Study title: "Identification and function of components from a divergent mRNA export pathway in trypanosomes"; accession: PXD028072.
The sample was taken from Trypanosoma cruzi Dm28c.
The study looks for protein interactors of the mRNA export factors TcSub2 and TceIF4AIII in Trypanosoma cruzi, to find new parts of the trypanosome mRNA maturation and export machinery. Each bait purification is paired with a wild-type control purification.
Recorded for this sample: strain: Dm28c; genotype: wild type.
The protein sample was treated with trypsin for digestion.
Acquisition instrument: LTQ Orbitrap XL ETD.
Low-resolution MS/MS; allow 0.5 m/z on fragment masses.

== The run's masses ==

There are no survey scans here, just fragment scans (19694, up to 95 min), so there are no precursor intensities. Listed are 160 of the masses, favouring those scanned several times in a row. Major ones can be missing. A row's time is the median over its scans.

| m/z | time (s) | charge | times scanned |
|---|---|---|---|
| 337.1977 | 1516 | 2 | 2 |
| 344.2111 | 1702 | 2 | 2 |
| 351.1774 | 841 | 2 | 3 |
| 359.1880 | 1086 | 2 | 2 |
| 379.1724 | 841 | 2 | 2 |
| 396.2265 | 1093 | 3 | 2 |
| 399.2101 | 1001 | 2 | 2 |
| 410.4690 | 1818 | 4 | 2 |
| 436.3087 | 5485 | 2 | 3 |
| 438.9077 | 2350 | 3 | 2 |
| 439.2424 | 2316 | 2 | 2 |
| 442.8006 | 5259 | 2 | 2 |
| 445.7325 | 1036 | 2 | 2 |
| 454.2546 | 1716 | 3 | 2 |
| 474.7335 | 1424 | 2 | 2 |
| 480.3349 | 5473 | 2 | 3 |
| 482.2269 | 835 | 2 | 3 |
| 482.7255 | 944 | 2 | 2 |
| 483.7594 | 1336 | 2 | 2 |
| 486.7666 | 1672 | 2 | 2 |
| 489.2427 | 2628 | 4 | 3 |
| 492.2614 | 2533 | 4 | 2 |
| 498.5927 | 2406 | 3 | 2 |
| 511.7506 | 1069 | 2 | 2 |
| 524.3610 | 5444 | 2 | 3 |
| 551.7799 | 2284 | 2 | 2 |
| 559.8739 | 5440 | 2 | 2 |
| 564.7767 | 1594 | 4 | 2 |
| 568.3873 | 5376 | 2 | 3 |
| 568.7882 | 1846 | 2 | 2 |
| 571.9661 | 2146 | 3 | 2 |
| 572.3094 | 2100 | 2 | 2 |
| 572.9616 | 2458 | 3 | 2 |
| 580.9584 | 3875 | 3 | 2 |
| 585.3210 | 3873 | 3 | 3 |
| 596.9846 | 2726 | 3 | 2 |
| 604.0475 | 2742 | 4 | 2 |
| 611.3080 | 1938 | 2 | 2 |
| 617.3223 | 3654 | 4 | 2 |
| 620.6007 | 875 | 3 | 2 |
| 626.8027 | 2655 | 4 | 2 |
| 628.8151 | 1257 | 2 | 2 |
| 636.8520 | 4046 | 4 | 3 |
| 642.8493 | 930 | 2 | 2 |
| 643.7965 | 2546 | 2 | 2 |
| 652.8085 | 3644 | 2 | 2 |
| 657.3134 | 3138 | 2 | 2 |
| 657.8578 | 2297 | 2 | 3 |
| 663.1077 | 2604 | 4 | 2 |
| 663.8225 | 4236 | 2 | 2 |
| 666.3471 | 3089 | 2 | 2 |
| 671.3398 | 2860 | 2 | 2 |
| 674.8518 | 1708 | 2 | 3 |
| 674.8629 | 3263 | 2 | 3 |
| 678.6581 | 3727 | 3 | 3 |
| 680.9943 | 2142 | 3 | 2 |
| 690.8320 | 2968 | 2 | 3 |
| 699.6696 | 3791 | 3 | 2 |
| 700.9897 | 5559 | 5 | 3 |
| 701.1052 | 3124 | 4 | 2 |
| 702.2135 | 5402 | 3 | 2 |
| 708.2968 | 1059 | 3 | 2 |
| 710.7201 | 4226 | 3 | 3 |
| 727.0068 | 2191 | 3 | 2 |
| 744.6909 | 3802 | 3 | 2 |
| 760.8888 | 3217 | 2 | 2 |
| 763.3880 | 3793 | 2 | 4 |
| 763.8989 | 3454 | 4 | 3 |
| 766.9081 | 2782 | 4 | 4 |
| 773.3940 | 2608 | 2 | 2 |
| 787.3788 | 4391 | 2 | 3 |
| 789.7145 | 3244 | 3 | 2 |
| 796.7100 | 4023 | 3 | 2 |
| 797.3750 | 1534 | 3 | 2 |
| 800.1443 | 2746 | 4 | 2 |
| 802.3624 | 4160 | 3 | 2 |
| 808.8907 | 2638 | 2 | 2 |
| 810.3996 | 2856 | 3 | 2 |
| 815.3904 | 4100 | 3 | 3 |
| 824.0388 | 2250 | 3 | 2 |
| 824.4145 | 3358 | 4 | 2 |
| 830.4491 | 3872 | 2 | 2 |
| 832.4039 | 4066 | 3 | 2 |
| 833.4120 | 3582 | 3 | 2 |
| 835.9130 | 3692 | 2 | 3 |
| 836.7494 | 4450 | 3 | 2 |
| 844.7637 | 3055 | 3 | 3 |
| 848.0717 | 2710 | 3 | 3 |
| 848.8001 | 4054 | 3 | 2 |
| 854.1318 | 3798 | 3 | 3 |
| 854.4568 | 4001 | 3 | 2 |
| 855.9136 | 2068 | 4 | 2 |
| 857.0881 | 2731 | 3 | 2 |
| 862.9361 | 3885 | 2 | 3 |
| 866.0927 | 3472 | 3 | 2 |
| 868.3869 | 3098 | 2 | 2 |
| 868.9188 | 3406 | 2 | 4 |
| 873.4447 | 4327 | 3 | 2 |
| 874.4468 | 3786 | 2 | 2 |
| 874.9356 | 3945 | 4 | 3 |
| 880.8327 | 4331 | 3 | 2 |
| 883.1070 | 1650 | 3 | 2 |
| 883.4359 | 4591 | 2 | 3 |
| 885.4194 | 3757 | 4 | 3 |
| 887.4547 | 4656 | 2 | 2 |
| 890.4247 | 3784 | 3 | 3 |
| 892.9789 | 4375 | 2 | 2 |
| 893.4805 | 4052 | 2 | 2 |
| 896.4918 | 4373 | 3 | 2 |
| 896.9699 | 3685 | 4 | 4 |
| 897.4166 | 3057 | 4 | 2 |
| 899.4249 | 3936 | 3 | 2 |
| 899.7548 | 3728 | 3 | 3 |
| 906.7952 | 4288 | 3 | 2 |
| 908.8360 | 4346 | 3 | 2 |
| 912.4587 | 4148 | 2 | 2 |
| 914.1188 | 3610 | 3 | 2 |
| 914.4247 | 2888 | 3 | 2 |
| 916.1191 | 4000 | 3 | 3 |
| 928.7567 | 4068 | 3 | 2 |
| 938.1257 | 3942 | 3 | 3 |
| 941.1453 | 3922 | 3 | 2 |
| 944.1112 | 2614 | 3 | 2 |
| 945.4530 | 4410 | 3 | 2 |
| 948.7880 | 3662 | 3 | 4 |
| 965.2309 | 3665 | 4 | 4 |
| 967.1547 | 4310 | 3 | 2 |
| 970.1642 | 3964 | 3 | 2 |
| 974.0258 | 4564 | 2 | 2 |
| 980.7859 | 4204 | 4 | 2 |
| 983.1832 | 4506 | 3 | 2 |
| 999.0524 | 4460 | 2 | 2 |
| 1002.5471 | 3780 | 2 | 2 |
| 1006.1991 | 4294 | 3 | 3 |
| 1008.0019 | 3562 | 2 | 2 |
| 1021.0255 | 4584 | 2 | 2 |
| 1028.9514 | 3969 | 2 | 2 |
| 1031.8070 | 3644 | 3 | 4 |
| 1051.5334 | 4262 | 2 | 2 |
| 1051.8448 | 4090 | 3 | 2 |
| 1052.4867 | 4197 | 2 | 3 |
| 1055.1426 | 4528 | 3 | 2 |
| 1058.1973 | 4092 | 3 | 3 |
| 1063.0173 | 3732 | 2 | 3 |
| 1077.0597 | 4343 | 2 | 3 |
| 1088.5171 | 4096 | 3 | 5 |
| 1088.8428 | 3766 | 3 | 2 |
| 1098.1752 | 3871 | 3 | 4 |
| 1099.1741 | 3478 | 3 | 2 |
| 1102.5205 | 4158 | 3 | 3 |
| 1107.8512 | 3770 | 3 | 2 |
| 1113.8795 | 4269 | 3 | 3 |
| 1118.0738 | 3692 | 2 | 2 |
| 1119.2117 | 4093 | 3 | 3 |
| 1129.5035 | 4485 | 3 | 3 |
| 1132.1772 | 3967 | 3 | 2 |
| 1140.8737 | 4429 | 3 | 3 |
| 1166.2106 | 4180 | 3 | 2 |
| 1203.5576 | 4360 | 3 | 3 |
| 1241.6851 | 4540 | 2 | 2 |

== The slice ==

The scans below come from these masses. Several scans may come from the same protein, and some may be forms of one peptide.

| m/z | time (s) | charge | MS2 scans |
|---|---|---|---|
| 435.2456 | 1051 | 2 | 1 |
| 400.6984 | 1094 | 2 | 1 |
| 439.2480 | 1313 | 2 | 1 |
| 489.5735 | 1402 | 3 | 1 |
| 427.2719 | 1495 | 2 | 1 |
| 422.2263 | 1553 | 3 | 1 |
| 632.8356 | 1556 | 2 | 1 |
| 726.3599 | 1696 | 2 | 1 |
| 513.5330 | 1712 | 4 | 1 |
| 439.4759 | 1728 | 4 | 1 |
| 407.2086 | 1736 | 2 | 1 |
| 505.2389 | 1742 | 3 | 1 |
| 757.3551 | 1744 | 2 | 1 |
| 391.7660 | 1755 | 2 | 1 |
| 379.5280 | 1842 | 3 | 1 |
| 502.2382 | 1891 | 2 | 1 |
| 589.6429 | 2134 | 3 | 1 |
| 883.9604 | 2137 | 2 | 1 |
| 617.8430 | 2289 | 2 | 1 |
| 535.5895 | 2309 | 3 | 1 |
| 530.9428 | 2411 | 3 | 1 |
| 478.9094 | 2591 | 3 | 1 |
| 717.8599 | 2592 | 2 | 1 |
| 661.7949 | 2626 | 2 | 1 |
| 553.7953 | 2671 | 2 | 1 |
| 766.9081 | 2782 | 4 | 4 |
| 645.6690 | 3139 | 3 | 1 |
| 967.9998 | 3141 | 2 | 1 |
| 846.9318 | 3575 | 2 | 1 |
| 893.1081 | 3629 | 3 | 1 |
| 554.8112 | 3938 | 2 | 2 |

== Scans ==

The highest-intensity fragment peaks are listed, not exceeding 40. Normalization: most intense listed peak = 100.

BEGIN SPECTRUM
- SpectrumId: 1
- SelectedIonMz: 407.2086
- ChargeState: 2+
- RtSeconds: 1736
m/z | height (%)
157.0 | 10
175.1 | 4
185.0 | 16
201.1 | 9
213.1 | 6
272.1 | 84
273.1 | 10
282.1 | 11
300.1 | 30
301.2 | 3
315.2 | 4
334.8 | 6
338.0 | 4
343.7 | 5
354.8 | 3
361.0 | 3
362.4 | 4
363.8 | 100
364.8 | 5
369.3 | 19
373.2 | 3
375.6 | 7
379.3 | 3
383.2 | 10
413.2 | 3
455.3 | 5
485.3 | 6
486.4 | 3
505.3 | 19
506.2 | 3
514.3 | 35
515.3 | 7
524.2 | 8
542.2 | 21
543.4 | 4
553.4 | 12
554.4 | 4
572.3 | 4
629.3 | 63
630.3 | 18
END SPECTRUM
Peak assignments: y1+ +R 175.1, y4+ +IEP 514.3, y5+ +D 629.3, y5++ 315.2, y6++ +P 363.8, b2+ +SP 185.0, b3+ +D 300.1, b4+ +I 413.2, b5+ +E 542.2, y3-H2O+ 383.2, b3-H2O+ 282.1, b5-H2O+ 524.2, a2+ 157.0, y2+ or a3+ 272.1, y4+ isotope 515.3, b5+ isotope 543.4, y5+ isotope 630.3
Interpretation: SPDIEPR 0.99

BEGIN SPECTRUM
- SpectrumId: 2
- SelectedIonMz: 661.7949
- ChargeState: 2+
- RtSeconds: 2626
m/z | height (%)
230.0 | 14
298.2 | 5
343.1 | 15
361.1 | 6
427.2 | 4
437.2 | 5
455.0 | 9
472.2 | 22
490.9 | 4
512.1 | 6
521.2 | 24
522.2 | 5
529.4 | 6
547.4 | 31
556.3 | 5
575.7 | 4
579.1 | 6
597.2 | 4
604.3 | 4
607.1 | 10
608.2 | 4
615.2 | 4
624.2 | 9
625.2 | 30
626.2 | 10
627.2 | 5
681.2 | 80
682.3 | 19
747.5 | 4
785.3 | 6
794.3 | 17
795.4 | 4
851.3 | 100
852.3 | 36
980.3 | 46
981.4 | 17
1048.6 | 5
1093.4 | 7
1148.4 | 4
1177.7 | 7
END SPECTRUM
Peak assignments: y3+ +SVR 361.1, y4+ +C[Carbamidomethyl] 521.2, y5+ +C[Carbamidomethyl] 681.2, y6+ +L 794.3, y7+ +G 851.3, y8+ +E 980.3, y8++ 490.9, y9+ +L 1093.4, y9++ 547.4, y10++ +N 604.3, b2+ +DN 230.0, b3+ +L 343.1, b4+ +E 472.2, b10+ 1148.4, b4-NH3+ 455.0, b5-NH3+ 512.1, b6-H2O+ 624.2, b6-NH3+ 625.2, b7-NH3+ 785.3, y4+ isotope 522.2, b6-NH3+ isotope 626.2, y5+ isotope 682.3, y6+ isotope 795.4, y7+ isotope 852.3, y8+ isotope 981.4
Interpretation: DNLEGLC[Carbamidomethyl]C[Carbamidomethyl]SVR 0.99

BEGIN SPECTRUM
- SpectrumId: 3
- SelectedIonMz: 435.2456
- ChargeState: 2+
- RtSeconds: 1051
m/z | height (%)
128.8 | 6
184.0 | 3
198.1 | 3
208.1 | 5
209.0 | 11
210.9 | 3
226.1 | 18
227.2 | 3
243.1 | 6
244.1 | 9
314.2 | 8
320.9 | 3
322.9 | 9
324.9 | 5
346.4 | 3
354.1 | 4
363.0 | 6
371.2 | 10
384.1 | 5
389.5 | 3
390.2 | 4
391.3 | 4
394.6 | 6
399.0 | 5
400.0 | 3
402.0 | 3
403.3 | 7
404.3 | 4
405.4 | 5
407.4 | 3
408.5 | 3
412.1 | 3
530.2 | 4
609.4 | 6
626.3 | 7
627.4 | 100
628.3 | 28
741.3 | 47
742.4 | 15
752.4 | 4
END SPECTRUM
Peak assignments: y2+ +PK 244.1, y6+ 530.2, y7+ +P 627.4, y7++ 314.2, y8+ +N 741.3, y8++ 371.2, b2+ +KN 243.1, b7+ 626.3, y4-H2O+ 384.1, b2-NH3+ 226.1, y7+ isotope 628.3, y8+ isotope 742.4
Interpretation: KNPGASAPK 0.99

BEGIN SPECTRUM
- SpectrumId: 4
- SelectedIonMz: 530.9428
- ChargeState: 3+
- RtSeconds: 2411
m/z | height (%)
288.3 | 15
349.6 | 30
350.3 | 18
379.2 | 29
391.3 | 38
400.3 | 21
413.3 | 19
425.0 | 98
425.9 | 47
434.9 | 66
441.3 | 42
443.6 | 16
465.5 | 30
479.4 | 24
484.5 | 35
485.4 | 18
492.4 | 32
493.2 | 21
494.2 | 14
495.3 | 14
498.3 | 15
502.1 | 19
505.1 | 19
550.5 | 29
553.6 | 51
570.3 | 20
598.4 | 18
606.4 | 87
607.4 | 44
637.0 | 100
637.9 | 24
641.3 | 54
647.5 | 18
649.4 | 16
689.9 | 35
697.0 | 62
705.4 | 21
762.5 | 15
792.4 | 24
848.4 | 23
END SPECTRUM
Peak assignments: y3+ +FGR 379.2, y4+ +L 492.4, y5+ +N 606.4, y6+ +V 705.4, y7+ +S 792.4, b3+ +RFH 441.3, b4+ +E 570.3, b6++ +QT 400.3, b7++ +S 443.6, b9++ +VN 550.5, b6-H2O++ 391.3, b7-H2O++ 434.9, b8-H2O++ 484.5, a3+ 413.3, y5+ isotope 607.4
Interpretation: RFHEQTSVNLFGR 0.99

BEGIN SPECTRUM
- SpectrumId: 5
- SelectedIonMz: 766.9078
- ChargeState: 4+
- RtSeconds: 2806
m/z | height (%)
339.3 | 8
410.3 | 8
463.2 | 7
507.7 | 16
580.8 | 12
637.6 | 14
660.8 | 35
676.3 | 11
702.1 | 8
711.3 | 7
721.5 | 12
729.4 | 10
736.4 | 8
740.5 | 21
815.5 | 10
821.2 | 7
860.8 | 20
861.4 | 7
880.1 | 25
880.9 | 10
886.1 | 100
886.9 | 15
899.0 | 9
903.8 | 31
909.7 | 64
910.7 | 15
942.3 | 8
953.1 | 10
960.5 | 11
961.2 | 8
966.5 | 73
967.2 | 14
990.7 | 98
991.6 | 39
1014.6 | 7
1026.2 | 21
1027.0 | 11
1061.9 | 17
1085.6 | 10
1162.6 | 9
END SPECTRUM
Peak assignments: y9+ 966.5, y11++ +PP 580.8, y12++ +L 637.6, y16++ 860.8, y17++ +Y 942.3, y18++ +P 990.7, y18+++ 660.8, y19++ +A 1026.2, y20++ +A 1061.9, y22++ +TT 1162.6, y23+++ +H 821.2, y25+++ +PP 886.1, y26+++ +A 909.7, b4+ 339.3, b5+ +A 410.3, b11+ 1014.6, b11++ 507.7, b12+ +A 1085.6, b19++ 953.1, y13++ or y20-H2O+++ 702.1
Interpretation: APGLAPPHTTAAPYSETELPPRPAEAVPVK 0.90

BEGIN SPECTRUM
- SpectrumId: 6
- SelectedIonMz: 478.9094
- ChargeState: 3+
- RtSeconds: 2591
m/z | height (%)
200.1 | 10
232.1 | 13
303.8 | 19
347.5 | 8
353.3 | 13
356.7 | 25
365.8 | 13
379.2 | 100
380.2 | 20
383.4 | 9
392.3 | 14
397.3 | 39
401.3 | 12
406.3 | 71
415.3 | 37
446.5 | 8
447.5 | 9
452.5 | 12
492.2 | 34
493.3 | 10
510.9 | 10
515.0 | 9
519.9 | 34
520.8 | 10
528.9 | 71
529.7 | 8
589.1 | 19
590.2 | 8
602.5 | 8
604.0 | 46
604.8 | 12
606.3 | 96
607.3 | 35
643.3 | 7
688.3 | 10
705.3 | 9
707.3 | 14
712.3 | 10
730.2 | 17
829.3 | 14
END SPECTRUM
Against scan 4, this peptide measures about 156.10 Da lighter. The peaks in common include that scan's y3+, y4+, y5+ and y6+. Moved by the same mass, divided by the ion's charge: that scan's b7++ to 365.8 (b6++ here).
Peak assignments: y2+ +GR 232.1, y3+ +F 379.2, y4+ +L 492.2, y5+ +N 606.3, y5++ 303.8, y6+ +V 705.3, y6++ 353.3, y8++ +TS 447.5, b5+ 643.3, b6+ +S 730.2, b6++ 365.8, b7+ +V 829.3, b7++ 415.3, b9++ +NL 528.9, b10++ +F 602.5, y6-NH3+ 688.3, b6-H2O+ 712.3, b6-H2O++ 356.7, b7-H2O++ 406.3, b9-H2O++ 519.9, y3+ isotope 380.2, y4+ isotope 493.3, y5+ isotope 607.3
Interpretation: FHEQTSVNLFGR 0.99

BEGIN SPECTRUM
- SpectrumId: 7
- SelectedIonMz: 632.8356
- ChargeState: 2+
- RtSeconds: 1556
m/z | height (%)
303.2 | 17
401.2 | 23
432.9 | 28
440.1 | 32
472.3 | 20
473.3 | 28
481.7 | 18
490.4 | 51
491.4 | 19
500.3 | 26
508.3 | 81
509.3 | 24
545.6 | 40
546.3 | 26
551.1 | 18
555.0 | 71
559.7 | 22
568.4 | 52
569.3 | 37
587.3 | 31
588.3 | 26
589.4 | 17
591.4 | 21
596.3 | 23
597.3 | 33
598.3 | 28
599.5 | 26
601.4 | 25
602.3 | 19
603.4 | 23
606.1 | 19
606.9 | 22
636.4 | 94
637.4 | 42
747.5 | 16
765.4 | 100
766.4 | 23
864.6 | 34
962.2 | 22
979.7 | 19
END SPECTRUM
Peak assignments: y2+ +RK 303.2, y3+ +H 440.1, y5+ +PV 636.4, y6+ +E 765.4, y7+ +V 864.6, y7++ 432.9, y8+ +D 979.7, y8++ 490.4, y9++ +E 555.0, b4+ 401.2, b5+ +V 500.3, y6-H2O+ 747.5, y5+ isotope 637.4, y6+ isotope 766.4
Interpretation: GVEDVEPVHRK 0.99

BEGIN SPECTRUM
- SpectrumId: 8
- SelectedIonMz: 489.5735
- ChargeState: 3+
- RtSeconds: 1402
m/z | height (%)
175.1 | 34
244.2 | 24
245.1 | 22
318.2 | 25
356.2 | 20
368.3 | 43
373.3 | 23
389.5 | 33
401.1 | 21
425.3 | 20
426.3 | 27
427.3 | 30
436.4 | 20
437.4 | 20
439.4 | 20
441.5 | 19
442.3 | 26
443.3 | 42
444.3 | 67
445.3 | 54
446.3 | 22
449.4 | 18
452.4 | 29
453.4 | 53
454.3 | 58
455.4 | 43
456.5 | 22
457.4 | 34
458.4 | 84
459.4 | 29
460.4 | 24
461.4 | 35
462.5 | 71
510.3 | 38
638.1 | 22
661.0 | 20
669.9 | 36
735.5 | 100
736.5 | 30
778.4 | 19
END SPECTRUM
Peak assignments: y1+ +R 175.1, y3+ +VV 373.3, y4+ +H 510.3, y6+ +PQ 735.5, y6++ 368.3, y11++ 669.9, y11-H2O++ 661.0, y3-NH3+ or b3-NH3+ 356.2, y6+ isotope 736.5
Interpretation: KEDDPM[Oxidation]PQHVVR 0.99

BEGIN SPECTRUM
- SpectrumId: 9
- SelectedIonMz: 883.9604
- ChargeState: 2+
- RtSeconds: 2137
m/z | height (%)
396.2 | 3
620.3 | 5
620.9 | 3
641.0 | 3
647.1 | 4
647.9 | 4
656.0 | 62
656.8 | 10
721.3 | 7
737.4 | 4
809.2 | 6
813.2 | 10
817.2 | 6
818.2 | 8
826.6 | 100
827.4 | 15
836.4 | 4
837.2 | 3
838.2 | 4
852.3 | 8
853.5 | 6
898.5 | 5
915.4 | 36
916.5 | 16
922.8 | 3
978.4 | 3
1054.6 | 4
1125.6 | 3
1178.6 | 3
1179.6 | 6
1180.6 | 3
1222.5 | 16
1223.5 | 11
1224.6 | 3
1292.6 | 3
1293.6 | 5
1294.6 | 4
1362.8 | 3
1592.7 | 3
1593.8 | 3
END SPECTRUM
Peak assignments: y9+ 818.2, y10+ +P 915.4, y13++ +PAR 620.3, y14++ +A 656.0, y17++ +LVE 826.6, b8+ 852.3, b12+ 1178.6, b17+ 1592.7, y10-NH3+ 898.5, y12-NH3+ 1125.6, y13-NH3+ 1222.5, y14-NH3+ 1293.6, y10+ isotope 916.5, y13-NH3+ isotope 1223.5, y14-NH3+ isotope 1294.6, b17+ isotope 1593.8
Interpretation: DLVEAPARPASANAAASR 0.90

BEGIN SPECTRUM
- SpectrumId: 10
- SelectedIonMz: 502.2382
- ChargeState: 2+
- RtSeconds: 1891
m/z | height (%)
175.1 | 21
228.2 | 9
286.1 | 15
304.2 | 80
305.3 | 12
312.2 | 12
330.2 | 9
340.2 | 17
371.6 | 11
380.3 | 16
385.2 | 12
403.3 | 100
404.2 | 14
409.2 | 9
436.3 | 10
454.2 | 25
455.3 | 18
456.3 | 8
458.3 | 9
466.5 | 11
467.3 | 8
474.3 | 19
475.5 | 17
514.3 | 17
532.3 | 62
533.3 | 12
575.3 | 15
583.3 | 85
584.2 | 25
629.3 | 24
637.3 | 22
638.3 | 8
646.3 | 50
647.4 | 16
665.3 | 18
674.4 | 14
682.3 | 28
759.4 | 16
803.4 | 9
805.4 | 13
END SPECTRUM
Peak assignments: y1+ +R 175.1, y2+ +E 304.2, y3+ +V 403.3, y4+ +E 532.3, y5+ +N 646.3, y6+ +L 759.4, y6++ 380.3, y2-H2O+ 286.1, y3-H2O+ 385.2, y4-H2O+ 514.3, y5-NH3+ 629.3, b3-H2O+ 340.2, b4-H2O+ 454.2, b5-H2O+ 583.3, b6-H2O+ 682.3, a3+ 330.2, y3+ isotope 404.2, y4+ isotope 533.3, y5+ isotope 647.4
Interpretation: EDLNEVER 0.98

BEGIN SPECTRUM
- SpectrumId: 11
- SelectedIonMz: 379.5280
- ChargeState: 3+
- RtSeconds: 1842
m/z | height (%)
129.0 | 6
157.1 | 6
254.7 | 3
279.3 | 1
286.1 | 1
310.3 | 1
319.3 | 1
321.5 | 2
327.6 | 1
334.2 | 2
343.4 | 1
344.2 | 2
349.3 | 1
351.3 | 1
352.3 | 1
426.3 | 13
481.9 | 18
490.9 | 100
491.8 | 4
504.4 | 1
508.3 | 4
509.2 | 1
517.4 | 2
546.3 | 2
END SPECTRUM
Relative to scan 7, the neutral mass is about 128.09 Da lighter. Moved by the same mass, divided by the ion's charge: that scan's y5+ to 508.3 (y4+ here), y8++ to 426.3 (y7++ here), y9++ to 490.9 (y8++ here).
Peak assignments: y4+ 508.3, y4++ 254.7, y7++ +DVE 426.3, y8++ +E 490.9, a2+ 129.0, b9++ or y8-H2O++ 481.9, y4+ isotope 509.2
Interpretation: GVEDVEPVHR 0.99

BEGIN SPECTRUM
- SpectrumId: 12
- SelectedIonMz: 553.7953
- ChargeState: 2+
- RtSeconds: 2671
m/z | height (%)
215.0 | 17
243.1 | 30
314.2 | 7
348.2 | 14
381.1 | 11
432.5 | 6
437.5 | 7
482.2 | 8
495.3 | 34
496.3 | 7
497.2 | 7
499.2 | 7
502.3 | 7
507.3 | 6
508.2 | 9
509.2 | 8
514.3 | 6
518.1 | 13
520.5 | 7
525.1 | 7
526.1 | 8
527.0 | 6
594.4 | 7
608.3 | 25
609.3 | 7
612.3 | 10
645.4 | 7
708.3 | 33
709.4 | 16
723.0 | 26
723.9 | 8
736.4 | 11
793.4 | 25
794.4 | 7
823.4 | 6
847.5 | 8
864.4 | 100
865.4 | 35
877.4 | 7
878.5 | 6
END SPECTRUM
Peak assignments: y3+ +NSK 348.2, y4+ +F 495.3, y5+ +L 608.3, y6+ +Q 736.4, y7+ +G 793.4, y8+ +A 864.4, y9++ +E 497.2, b2+ +LE 243.1, b3+ +A 314.2, b5+ +GQ 499.2, b6+ +L 612.3, y8-NH3+ 847.5, b5-NH3+ 482.2, b6-H2O+ 594.4, a2+ 215.0, y4+ isotope 496.3, y5+ isotope 609.3, y7+ isotope 794.4, y8+ isotope 865.4
Interpretation: LEAGQLFNSK 0.99

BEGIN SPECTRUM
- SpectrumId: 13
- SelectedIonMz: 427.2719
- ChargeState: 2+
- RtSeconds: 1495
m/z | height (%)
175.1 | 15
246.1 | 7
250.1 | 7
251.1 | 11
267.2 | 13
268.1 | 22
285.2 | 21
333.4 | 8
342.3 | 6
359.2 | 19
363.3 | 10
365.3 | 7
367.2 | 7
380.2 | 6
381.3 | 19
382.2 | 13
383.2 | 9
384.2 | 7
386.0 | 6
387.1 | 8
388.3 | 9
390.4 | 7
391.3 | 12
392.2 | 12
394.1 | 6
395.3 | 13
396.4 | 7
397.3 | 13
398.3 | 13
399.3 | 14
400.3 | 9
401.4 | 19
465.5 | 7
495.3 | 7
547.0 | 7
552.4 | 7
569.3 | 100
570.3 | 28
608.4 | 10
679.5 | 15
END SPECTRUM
Peak assignments: y1+ +R 175.1, y2+ +A 246.1, y3+ +I 359.2, y5+ +PI 569.3, y6++ +R 363.3, b2+ +QR 285.2, b3+ +P 382.2, b4+ +I 495.3, b5+ +I 608.4, b6+ +A 679.5, y5-NH3+ 552.4, b2-H2O+ 267.2, b2-NH3+ 268.1, b3-NH3+ 365.3, y5+ isotope 570.3
Interpretation: QRPIIAR 0.99

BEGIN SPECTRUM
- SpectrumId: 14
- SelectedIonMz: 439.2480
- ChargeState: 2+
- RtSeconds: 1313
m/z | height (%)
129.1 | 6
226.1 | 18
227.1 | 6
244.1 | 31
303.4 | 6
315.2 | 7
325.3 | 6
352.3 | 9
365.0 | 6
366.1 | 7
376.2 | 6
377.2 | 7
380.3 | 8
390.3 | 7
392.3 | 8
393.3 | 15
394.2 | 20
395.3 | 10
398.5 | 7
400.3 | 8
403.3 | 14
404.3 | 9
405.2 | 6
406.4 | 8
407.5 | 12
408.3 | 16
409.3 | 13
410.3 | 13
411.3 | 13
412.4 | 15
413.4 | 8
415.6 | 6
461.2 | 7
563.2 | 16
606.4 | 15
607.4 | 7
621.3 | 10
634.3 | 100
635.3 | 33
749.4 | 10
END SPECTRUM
Peak assignments: y3+ +APK 315.2, y6+ +GVY 634.3, b4+ 400.3, b5+ +Y 563.2, b7++ +AP 366.1, y1-H2O+ 129.1, y4-NH3+ 461.2, b2-H2O+ or y2-H2O+ 226.1, y2+ or b2+ 244.1, y6+ isotope 635.3
Interpretation: SRGVYAPK 0.99

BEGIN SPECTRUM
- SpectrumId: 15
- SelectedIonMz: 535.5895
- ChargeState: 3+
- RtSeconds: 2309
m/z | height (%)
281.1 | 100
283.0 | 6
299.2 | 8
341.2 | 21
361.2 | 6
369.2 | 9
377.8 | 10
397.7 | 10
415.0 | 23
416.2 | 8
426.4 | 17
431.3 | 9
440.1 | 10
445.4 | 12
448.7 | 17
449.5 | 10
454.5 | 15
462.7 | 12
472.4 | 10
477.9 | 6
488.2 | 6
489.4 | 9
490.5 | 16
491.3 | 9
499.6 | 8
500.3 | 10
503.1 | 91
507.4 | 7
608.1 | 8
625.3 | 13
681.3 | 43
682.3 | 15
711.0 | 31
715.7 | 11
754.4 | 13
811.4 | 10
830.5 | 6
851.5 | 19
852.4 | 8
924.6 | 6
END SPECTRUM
Compared with scan 2, this peptide measures about 282.17 Da heavier. Shared peaks include that scan's y3+, y5+ and y7+. Moved by the same mass: that scan's b3+ to 625.3 (b6+ here), b4+ to 754.4 (b7+ here).
Peak assignments: y3+ +SVR 361.2, y5+ +C[Carbamidomethyl]C[Carbamidomethyl] 681.3, y5++ 341.2, y7+ +GL 851.5, y7++ 426.4, b6+ 625.3, b7+ +E 754.4, b7++ 377.8, b8+ +G 811.4, b9+ +L 924.6, b9++ 462.7, y5+ isotope 682.3, y7+ isotope 852.4
Interpretation: GPKDNLEGLC[Carbamidomethyl]C[Carbamidomethyl]SVR 0.99

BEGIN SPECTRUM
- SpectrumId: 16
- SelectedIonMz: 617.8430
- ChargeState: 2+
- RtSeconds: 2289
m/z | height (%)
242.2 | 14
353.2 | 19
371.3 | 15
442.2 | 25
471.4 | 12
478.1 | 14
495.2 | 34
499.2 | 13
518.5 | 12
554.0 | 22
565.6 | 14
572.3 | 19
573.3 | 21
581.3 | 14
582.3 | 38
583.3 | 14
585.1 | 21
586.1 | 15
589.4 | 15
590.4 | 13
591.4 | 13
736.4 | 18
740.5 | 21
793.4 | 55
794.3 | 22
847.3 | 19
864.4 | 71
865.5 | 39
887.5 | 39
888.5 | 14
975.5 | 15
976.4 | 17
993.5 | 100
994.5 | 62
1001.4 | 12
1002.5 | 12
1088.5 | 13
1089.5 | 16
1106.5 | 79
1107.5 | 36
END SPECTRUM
Compared with scan 12, this peptide measures about 128.10 Da heavier. Recurring here: that scan's y4+, y6+, y7+ and y8+. Shifted by that mass: that scan's b2+ to 371.3 (b3+ here), b3+ to 442.2 (b4+ here), b6+ to 740.5 (b7+ here).
Peak assignments: y4+ 495.2, y6+ +QL 736.4, y7+ +G 793.4, y8+ +A 864.4, y9+ +E 993.5, y10+ +L 1106.5, y10++ 554.0, b2+ +KL 242.2, b3+ +E 371.3, b4+ +A 442.2, b5+ +G 499.2, b7+ +QL 740.5, b8+ +F 887.5, b9+ +N 1001.4, b10+ +S 1088.5, y4-NH3+ 478.1, y8-NH3+ 847.3, y9-H2O+ 975.5, y9-NH3+ 976.4, y10-NH3+ 1089.5, b3-H2O+ 353.2, y7+ isotope 794.3, y8+ isotope 865.5, b8+ isotope 888.5, y9+ isotope 994.5, y10+ isotope 1107.5
Interpretation: KLEAGQLFNSK 0.99

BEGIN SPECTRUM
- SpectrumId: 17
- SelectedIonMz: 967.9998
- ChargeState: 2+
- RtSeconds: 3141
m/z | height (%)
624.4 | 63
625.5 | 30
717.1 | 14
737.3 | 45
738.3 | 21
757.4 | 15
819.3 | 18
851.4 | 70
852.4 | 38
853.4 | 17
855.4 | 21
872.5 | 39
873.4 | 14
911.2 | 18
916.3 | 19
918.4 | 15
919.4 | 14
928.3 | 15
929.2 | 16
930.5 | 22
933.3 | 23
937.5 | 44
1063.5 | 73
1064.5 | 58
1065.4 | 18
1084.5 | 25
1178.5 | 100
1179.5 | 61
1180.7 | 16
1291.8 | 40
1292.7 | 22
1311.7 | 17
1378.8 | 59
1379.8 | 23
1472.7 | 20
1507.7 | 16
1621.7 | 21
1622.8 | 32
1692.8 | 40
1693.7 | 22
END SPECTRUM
Peak assignments: y5+ 624.4, y6+ +L 737.3, y7+ +N 851.4, y9+ +VL 1063.5, y10+ +D 1178.5, y11+ +L 1291.8, y12+ +S 1378.8, y13+ +E 1507.7, y14+ +N 1621.7, y15+ +A 1692.8, y16++ +K 911.2, b7+ 757.4, b8+ +D 872.5, b10+ +VL 1084.5, b12+ +NL 1311.7, b8-NH3+ 855.4, y5+ isotope 625.5, y6+ isotope 738.3, y7+ isotope 852.4, b8+ isotope 873.4, y9+ isotope 1064.5, y10+ isotope 1179.5, y11+ isotope 1292.7, y12+ isotope 1379.8, y15+ isotope 1693.7
Interpretation: NKANESLDVLNLGQYTR 0.99

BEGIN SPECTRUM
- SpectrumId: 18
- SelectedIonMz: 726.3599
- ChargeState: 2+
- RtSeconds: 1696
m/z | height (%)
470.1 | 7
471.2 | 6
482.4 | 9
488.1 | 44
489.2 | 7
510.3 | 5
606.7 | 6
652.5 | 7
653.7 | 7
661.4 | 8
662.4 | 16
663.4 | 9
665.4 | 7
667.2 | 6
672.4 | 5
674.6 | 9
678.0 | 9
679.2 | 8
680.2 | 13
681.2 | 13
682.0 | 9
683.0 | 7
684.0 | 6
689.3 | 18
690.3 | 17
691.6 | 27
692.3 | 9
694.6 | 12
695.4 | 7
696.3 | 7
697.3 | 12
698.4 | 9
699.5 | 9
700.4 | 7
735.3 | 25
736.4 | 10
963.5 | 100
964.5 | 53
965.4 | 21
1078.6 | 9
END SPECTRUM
Peak assignments: y4+ 510.3, y6+ +PQ 735.3, y8+ +PM 963.5, y8++ 482.4, y9+ +D 1078.6, b4+ 488.1, b4-H2O+ 470.1, b4+ isotope 489.2, y6+ isotope 736.4, y8+ isotope 964.5
Interpretation: KEDDPMPQHVVR via the M+1 peak 0.55 / other 0.45

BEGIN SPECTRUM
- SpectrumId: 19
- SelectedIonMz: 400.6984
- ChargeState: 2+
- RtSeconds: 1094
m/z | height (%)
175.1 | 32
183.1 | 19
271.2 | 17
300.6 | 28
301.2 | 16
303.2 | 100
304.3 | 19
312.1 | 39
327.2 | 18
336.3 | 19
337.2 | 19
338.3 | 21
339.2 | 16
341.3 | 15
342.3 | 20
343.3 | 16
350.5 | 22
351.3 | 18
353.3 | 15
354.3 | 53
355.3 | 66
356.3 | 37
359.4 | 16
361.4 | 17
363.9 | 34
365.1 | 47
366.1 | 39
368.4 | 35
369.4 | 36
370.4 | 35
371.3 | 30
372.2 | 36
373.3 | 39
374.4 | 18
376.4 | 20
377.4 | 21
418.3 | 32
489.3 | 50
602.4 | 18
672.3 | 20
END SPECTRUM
Peak assignments: y2+ +RK 303.2, y3+ +D 418.3, y4+ +A 489.3, b2+ +[Gln->pyro-Glu]-QA 183.1, b3+ +E 312.1, y6-NH3+ 672.3
Interpretation: [Gln->pyro-Glu]-QAEADRK 0.65 / other 0.35

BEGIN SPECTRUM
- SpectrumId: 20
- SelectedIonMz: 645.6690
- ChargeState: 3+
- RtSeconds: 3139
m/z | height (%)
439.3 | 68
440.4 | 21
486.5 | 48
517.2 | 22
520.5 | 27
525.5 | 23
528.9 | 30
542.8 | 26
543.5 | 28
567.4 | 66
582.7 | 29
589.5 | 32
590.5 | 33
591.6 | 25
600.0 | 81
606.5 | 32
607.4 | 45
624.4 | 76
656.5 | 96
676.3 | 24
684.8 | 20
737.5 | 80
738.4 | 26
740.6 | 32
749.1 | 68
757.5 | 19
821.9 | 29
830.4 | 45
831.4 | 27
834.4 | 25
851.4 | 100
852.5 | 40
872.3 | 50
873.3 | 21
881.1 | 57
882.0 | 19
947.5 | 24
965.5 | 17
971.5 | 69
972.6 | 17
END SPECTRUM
Same neutral mass as scan 17, in a different charge state and at about the same time. Shared peaks include scan 17's b7+, y5+, y6+ and y7+.
Peak assignments: y3+ +YTR 439.3, y4+ +Q 567.4, y5+ +G 624.4, y6+ +L 737.5, y7+ +N 851.4, b7+ 757.5, b9+ +DV 971.5, b9++ 486.5, b10++ +L 542.8, b11++ +N 600.0, b12++ +L 656.5, b13++ +G 684.8, b14++ +Q 749.1, b15++ +Y 830.4, b16++ +T 881.1, y7-NH3+ 834.4, y8-NH3+ 947.5, y3+ isotope 440.4, y6+ isotope 738.4, y7+ isotope 852.5, b9+ isotope 972.6
Interpretation: NKANESLDVLNLGQYTR 0.99

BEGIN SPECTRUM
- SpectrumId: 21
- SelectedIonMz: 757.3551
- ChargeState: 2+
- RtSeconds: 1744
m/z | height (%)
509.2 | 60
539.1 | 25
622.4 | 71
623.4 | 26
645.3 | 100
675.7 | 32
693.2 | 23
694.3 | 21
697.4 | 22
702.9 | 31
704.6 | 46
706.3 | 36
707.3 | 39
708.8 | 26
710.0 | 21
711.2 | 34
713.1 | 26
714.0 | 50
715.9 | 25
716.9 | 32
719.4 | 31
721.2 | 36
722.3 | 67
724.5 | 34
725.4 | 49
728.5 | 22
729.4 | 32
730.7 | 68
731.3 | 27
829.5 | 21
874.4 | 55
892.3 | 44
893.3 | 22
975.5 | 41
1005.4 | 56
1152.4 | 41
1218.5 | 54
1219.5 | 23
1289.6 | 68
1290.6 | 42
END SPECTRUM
Peak assignments: y5+ 509.2, y6+ +I 622.4, y8+ +HD 874.4, y9+ +T 975.5, y11+ +NE 1218.5, y12+ +A 1289.6, y12++ 645.3, y13++ +H 714.0, b5+ 539.1, b8+ +THD 892.3, b9+ +I 1005.4, b10+ +F 1152.4, y6+ isotope 623.4, b8+ isotope 893.3, y11+ isotope 1219.5, y12+ isotope 1290.6
Interpretation: SHANETHDIFGTGK 0.99

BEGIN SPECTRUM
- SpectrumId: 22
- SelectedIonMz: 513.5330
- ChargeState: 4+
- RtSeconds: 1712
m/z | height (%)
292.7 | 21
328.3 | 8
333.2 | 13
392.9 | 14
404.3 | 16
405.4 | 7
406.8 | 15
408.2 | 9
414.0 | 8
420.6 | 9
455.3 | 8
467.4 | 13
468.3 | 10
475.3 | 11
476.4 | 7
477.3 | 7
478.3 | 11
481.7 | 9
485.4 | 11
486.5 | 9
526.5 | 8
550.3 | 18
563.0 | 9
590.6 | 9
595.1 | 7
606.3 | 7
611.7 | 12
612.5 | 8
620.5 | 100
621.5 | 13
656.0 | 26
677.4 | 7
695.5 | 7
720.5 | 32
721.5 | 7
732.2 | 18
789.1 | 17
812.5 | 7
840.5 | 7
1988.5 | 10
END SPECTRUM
Peak assignments: y3+ +ASR 333.2, y4+ +A 404.3, y5+ +A 475.3, y13++ 620.5, y13+++ 414.0, y14++ +A 656.0, y15++ +E 720.5, b7+ 812.5, b7++ 406.8, b8++ +P 455.3, b14++ 732.2, b15++ +N 789.1, b15+++ 526.5, b16+++ +A 550.3, y12-H2O++ 563.0, a4+ 485.4, y13-H2O++ or y13-NH3++ 611.7
Interpretation: RKDLVEAPARPASANAAASR 0.90

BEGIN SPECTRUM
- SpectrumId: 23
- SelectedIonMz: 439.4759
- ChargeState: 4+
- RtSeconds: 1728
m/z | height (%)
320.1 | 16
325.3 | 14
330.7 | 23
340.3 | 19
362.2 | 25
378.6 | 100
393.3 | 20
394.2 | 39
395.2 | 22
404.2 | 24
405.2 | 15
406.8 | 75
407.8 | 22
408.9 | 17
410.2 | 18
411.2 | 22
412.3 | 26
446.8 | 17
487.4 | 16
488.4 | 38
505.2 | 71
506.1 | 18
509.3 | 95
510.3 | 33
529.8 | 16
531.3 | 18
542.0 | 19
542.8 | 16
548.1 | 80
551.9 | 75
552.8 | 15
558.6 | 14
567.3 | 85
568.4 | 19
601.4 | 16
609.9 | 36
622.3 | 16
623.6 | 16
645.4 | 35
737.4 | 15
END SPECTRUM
Compared with scan 21, the neutral mass is about 241.18 Da heavier. Shared peaks include that scan's y5+, y6+ and y12++.
Peak assignments: y4+ 362.2, y5+ +F 509.3, y6+ +I 622.3, y7+ +D 737.4, y9++ +TH 488.4, y11++ +NE 609.9, y12++ +A 645.4, y15+++ +KSH 548.1, b10++ 567.3, b10+++ 378.6, y5+ isotope 510.3
Interpretation: LKSHANETHDIFGTGK 0.99

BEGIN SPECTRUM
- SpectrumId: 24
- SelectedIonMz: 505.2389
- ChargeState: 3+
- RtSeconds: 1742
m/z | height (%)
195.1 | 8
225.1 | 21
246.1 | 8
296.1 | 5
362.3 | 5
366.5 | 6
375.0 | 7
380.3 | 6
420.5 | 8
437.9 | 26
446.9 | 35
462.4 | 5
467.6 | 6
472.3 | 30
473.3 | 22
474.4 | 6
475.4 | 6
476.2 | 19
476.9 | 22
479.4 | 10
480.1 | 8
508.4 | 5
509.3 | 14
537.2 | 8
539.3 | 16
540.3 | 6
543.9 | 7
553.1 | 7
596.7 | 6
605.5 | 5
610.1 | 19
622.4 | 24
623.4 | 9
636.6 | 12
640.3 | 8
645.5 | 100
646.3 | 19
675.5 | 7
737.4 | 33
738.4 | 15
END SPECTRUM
Same neutral mass as scan 21, at another charge and at about the same time. Shared peaks include that scan's b5+, y5+, y6+ and y12++.
Peak assignments: y4+ 362.3, y5+ +F 509.3, y6+ +I 622.4, y7+ +D 737.4, y11++ 610.1, y12++ +A 645.5, y13+++ +H 476.2, b2+ +SH 225.1, b3+ +A 296.1, b5+ +NE 539.3, b6+ +T 640.3, b8++ +HD 446.9, y9-H2O++ 479.4, b5+ isotope 540.3, y6+ isotope 623.4, y7+ isotope 738.4
Interpretation: SHANETHDIFGTGK 0.99

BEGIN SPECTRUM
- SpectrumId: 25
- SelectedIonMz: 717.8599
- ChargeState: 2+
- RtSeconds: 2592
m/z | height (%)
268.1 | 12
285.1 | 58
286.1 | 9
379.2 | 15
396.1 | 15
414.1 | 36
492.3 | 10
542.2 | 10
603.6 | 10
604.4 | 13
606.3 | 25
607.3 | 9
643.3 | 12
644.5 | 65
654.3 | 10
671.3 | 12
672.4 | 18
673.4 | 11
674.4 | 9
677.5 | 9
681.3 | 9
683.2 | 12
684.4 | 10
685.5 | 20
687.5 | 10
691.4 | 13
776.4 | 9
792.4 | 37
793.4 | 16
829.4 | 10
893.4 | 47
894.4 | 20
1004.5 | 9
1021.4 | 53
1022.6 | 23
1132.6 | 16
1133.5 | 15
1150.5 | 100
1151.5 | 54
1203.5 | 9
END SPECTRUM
Same neutral mass as scan 6, at another charge and at about the same time. The peaks in common include scan 6's b5+, b7+, y3+, y4+ and y5+.
Peak assignments: y3+ +FGR 379.2, y4+ +L 492.3, y5+ +N 606.3, y7+ +SV 792.4, y8+ +T 893.4, y9+ +Q 1021.4, y10+ +E 1150.5, y11++ +H 644.5, b2+ +FH 285.1, b3+ +E 414.1, b4+ +Q 542.2, b5+ +T 643.3, b7+ +SV 829.4, b10+ +NLF 1203.5, y9-NH3+ 1004.5, y10-H2O+ 1132.6, b2-NH3+ 268.1, b3-H2O+ 396.1, y5+ isotope 607.3, y7+ isotope 793.4, y8+ isotope 894.4, y9+ isotope 1022.6, y10+ isotope 1151.5
Interpretation: FHEQTSVNLFGR 0.99

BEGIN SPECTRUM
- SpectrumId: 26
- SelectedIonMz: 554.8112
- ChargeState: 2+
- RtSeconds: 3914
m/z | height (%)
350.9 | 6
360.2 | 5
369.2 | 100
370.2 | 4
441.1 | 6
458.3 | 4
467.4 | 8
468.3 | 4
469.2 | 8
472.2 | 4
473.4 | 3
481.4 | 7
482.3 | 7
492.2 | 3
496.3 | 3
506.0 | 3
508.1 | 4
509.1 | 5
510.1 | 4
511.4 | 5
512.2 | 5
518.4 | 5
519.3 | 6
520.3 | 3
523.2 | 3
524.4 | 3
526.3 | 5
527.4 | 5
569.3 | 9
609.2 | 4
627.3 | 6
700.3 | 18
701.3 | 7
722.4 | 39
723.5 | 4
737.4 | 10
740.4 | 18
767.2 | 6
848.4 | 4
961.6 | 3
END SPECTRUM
Peak assignments: y3+ +PPR 369.2, y4+ +L 482.3, y5+ +S 569.3, y7+ +PA 737.4, b4+ 469.2, b6+ +AS 627.3, b7+ +L 740.4, b5-NH3+ 523.2, b6-H2O+ 609.2, b7-H2O+ 722.4, y3+ isotope 370.2
Interpretation: [Gln->pyro-Glu]-QFIPASLPPR 0.99

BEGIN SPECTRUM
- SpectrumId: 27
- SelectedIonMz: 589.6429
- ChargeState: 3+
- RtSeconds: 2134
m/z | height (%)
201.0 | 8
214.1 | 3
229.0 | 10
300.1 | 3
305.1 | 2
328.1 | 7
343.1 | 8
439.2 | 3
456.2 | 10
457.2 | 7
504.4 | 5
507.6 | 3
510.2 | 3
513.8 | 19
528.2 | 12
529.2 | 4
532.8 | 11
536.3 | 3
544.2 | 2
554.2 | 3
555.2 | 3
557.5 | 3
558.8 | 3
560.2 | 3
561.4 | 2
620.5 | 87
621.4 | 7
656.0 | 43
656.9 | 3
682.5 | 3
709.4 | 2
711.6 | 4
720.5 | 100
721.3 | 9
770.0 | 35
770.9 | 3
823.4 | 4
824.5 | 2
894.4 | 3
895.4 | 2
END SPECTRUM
Against scan 22, this peptide measures about 284.20 Da lighter. Recurring here: scan 22's y13++, y14++ and y15++. Shifted by that mass: that scan's b7+ to 528.2 (b5+ here).
Peak assignments: y11++ 536.3, y13++ +PA 620.5, y14++ +A 656.0, y15++ +E 720.5, y16++ +V 770.0, y16+++ 513.8, b2+ +DL 229.0, b3+ +V 328.1, b5+ +EA 528.2, b11++ 554.2, b14++ +ANA 682.5, b4-H2O+ 439.2, b5-H2O+ 510.2, a2+ 201.0, a3+ 300.1, b5+ isotope 529.2
Interpretation: DLVEAPARPASANAAASR 0.90

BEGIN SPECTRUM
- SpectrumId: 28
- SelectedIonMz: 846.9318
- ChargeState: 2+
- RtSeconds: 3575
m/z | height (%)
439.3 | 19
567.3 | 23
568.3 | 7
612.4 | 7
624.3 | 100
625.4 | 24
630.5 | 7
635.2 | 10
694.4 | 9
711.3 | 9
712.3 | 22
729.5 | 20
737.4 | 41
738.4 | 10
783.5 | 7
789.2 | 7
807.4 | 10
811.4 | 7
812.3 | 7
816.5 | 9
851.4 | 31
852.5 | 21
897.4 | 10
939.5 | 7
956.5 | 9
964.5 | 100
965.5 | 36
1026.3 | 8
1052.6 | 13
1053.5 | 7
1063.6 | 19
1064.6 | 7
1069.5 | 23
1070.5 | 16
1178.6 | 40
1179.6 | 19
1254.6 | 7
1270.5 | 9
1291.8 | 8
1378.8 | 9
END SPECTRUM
Relative to scan 17, this peptide measures about 242.14 Da lighter. The peaks in common include scan 17's y5+, y6+, y7+, y9+, y10+, y11+ and y12+. Moved by the same mass: that scan's b12+ to 1069.5 (b10+ here).
Peak assignments: y3+ +YTR 439.3, y4+ +Q 567.3, y5+ +G 624.3, y6+ +L 737.4, y7+ +N 851.4, y8+ +L 964.5, y9+ +V 1063.6, y10+ +D 1178.6, y11+ +L 1291.8, y12+ +S 1378.8, y14++ +NE 811.4, b7+ 729.5, b9+ +LN 956.5, b10+ +L 1069.5, b12+ +GQ 1254.6, b6-H2O+ 612.4, b7-H2O+ 711.3, b7-NH3+ 712.3, b9-NH3+ 939.5, b10-NH3+ 1052.6, y4+ isotope 568.3, y5+ isotope 625.4, y6+ isotope 738.4, y7+ isotope 852.5, y8+ isotope 965.5, b10-NH3+ isotope 1053.5, y9+ isotope 1064.6, b10+ isotope 1070.5, y10+ isotope 1179.6
Interpretation: ANESLDVLNLGQYTR 0.99

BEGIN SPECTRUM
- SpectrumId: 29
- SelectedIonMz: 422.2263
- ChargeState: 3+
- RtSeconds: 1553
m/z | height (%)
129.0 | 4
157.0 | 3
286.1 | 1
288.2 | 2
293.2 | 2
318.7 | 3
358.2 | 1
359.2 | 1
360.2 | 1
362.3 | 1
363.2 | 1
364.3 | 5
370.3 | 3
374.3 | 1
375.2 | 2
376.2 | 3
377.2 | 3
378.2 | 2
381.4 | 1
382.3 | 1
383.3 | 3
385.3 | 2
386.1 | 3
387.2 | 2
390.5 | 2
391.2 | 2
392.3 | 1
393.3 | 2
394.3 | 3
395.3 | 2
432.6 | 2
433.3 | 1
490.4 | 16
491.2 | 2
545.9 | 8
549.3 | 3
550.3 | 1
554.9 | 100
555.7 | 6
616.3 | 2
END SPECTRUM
Relative to scan 11, this peptide measures about 128.09 Da heavier. Moved by the same mass, divided by the ion's charge: that scan's y4++ to 318.7 (y5++ here), y7++ to 490.4 (y8++ here), y8++ to 554.9 (y9++ here).
Peak assignments: y5++ 318.7, y8++ +DVE 490.4, y9++ +E 554.9, b2+ +GV 157.0
Interpretation: GVEDVEPVHRK 0.99

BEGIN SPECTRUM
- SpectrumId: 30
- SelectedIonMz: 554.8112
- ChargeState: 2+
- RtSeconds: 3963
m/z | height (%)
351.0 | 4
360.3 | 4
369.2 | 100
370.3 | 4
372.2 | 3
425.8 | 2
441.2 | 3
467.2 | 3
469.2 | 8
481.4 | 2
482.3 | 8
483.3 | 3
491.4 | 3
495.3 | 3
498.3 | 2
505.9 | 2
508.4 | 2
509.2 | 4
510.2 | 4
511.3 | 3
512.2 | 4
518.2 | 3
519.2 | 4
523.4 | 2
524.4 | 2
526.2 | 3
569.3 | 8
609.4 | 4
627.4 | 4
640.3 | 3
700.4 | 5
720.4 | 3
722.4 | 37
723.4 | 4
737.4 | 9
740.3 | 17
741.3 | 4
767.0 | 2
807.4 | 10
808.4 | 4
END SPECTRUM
Same precursor as scan 26. Recurring here: that scan's b4+, b6+, b7+, y3+, y4+, y5+ and y7+.
Peak assignments: y3+ +PPR 369.2, y4+ +L 482.3, y5+ +S 569.3, y6+ +A 640.3, y7+ +P 737.4, b3+ +[Gln->pyro-Glu]-QFI 372.2, b4+ +P 469.2, b6+ +AS 627.4, b7+ +L 740.3, y7-NH3+ 720.4, b6-H2O+ 609.4, b7-H2O+ 722.4, a4+ 441.2, a5+ 512.2, y3+ isotope 370.3, y4+ isotope 483.3, b7+ isotope 741.3
Interpretation: [Gln->pyro-Glu]-QFIPASLPPR 0.99

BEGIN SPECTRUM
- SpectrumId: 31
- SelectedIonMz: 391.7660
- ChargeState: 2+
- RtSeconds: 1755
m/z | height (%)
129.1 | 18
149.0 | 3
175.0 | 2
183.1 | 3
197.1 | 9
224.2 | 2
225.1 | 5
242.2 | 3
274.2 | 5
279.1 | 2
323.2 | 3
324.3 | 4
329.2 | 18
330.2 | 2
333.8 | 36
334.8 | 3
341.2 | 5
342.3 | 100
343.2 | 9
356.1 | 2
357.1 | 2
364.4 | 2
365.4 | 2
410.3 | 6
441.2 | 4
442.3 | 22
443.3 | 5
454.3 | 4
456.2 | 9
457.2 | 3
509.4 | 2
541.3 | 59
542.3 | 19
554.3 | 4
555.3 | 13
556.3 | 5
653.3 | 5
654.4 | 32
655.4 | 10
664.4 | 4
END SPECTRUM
Peak assignments: y1+ +R 175.0, y3+ +GP 329.2, y4+ +L 442.3, y5+ +V 541.3, y6+ +I 654.4, b2+ +KI 242.2, b3+ +V 341.2, b4+ +L 454.3, b2-H2O+ 224.2, b2-NH3+ 225.1, b3-H2O+ 323.2, b3-NH3+ 324.3, y4+ isotope 443.3, y5+ isotope 542.3, y6+ isotope 655.4
Interpretation: KIVLGPR 0.99

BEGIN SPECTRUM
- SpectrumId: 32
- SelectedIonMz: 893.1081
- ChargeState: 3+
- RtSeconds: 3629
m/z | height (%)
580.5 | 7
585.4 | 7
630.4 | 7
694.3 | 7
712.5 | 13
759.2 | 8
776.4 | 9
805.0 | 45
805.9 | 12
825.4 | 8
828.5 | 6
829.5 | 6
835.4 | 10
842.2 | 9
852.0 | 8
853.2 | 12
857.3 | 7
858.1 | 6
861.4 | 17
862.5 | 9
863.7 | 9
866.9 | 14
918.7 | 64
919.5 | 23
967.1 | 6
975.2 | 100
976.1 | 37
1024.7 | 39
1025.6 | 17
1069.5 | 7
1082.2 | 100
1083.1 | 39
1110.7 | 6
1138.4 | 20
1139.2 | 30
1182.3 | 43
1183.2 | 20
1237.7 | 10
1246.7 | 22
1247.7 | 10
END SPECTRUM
Peak assignments: y9++ 580.5, y11++ +YT 712.5, y12++ +Q 776.4, y13++ +G 805.0, y14++ +L 861.4, y15++ +N 918.7, y16++ +L 975.2, y17++ +V 1024.7, y18++ +D 1082.2, y20++ +SL 1182.3, y21++ +E 1246.7, b6+ 630.4, b8+ +VL 842.2, b10+ +NL 1069.5, y7-NH3+ 857.3, b8-NH3+ 825.4, b20++ or y19++ 1138.4
Interpretation: ANESLDVLNLGQYTREDLNEVER 0.99

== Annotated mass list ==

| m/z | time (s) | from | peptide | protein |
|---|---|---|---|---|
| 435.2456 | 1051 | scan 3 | KNPGASAPK | Flagellum targeting protein kharon1 (V5B3K7) |
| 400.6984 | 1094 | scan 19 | [Gln->pyro-Glu]-QAEADRK (uncertain) | Flagellum targeting protein kharon1 (V5B3K7), if the peptide is right |
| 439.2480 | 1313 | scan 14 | SRGVYAPK | Flagellum targeting protein kharon1 (V5B3K7) |
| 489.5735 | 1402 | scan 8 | KEDDPM[Oxidation]PQHVVR | Flagellum targeting protein kharon1 (V5B3K7) |
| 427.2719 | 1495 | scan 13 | QRPIIAR | Flagellum targeting protein kharon1 (V5B3K7) |
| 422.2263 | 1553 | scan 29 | GVEDVEPVHRK | Flagellum targeting protein kharon1 (V5B3K7) |
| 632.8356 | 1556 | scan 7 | GVEDVEPVHRK | Flagellum targeting protein kharon1 (V5B3K7) |
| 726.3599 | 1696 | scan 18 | KEDDPMPQHVVR via the M+1 peak (uncertain) | Flagellum targeting protein kharon1 (V5B3K7), if the peptide is right |
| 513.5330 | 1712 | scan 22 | RKDLVEAPARPASANAAASR | Flagellum targeting protein kharon1 (V5B3K7) |
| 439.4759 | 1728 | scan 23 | LKSHANETHDIFGTGK | Flagellum targeting protein kharon1 (V5B3K7) |
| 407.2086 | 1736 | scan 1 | SPDIEPR | Flagellum targeting protein kharon1 (V5B3K7) |
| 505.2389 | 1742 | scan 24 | SHANETHDIFGTGK | Flagellum targeting protein kharon1 (V5B3K7) |
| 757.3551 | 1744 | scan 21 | SHANETHDIFGTGK | Flagellum targeting protein kharon1 (V5B3K7) |
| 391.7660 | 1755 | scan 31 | KIVLGPR | Flagellum targeting protein kharon1 (V5B3K7) |
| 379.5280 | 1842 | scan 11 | GVEDVEPVHR | Flagellum targeting protein kharon1 (V5B3K7) |
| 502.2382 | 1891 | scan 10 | EDLNEVER | Flagellum targeting protein kharon1 (V5B3K7) |
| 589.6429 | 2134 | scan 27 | DLVEAPARPASANAAASR | Flagellum targeting protein kharon1 (V5B3K7) |
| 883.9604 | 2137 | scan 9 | DLVEAPARPASANAAASR | Flagellum targeting protein kharon1 (V5B3K7) |
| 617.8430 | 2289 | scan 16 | KLEAGQLFNSK | Flagellum targeting protein kharon1 (V5B3K7) |
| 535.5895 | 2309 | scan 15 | GPKDNLEGLC[Carbamidomethyl]C[Carbamidomethyl]SVR | Flagellum targeting protein kharon1 (V5B3K7) |
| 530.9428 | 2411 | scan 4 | RFHEQTSVNLFGR | Flagellum targeting protein kharon1 (V5B3K7) |
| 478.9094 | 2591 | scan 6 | FHEQTSVNLFGR | Flagellum targeting protein kharon1 (V5B3K7) |
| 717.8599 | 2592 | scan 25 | FHEQTSVNLFGR | Flagellum targeting protein kharon1 (V5B3K7) |
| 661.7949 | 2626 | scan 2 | DNLEGLC[Carbamidomethyl]C[Carbamidomethyl]SVR | Flagellum targeting protein kharon1 (V5B3K7) |
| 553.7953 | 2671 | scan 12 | LEAGQLFNSK | Flagellum targeting protein kharon1 (V5B3K7) |
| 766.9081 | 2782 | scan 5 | APGLAPPHTTAAPYSETELPPRPAEAVPVK | Flagellum targeting protein kharon1 (V5B3K7) |
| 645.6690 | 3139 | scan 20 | NKANESLDVLNLGQYTR | Flagellum targeting protein kharon1 (V5B3K7) |
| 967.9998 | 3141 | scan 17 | NKANESLDVLNLGQYTR | Flagellum targeting protein kharon1 (V5B3K7) |
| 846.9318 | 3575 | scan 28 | ANESLDVLNLGQYTR | Flagellum targeting protein kharon1 (V5B3K7) |
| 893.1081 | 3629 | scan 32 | ANESLDVLNLGQYTREDLNEVER | Flagellum targeting protein kharon1 (V5B3K7) |
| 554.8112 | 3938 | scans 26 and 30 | [Gln->pyro-Glu]-QFIPASLPPR | Flagellum targeting protein kharon1 (V5B3K7) |

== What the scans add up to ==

- Scans 1, 2, 3, 4, 5, 6, 7, 8, 9, 10, 11, 12, 13, 14, 15, 16, 17, 20, 21, 22, 23, 24, 25, 26, 27, 28, 29, 30, 31 and 32: 24 peptides of Flagellum targeting protein kharon1 (TCDM_03483, V5B3K7). These scans cover residues 119-130, 133-146, 157-186, 190-202, 225-308, 347-366, 370-387 and 391-398 of its 405 residues. Scans 18 and 19 may belong here too.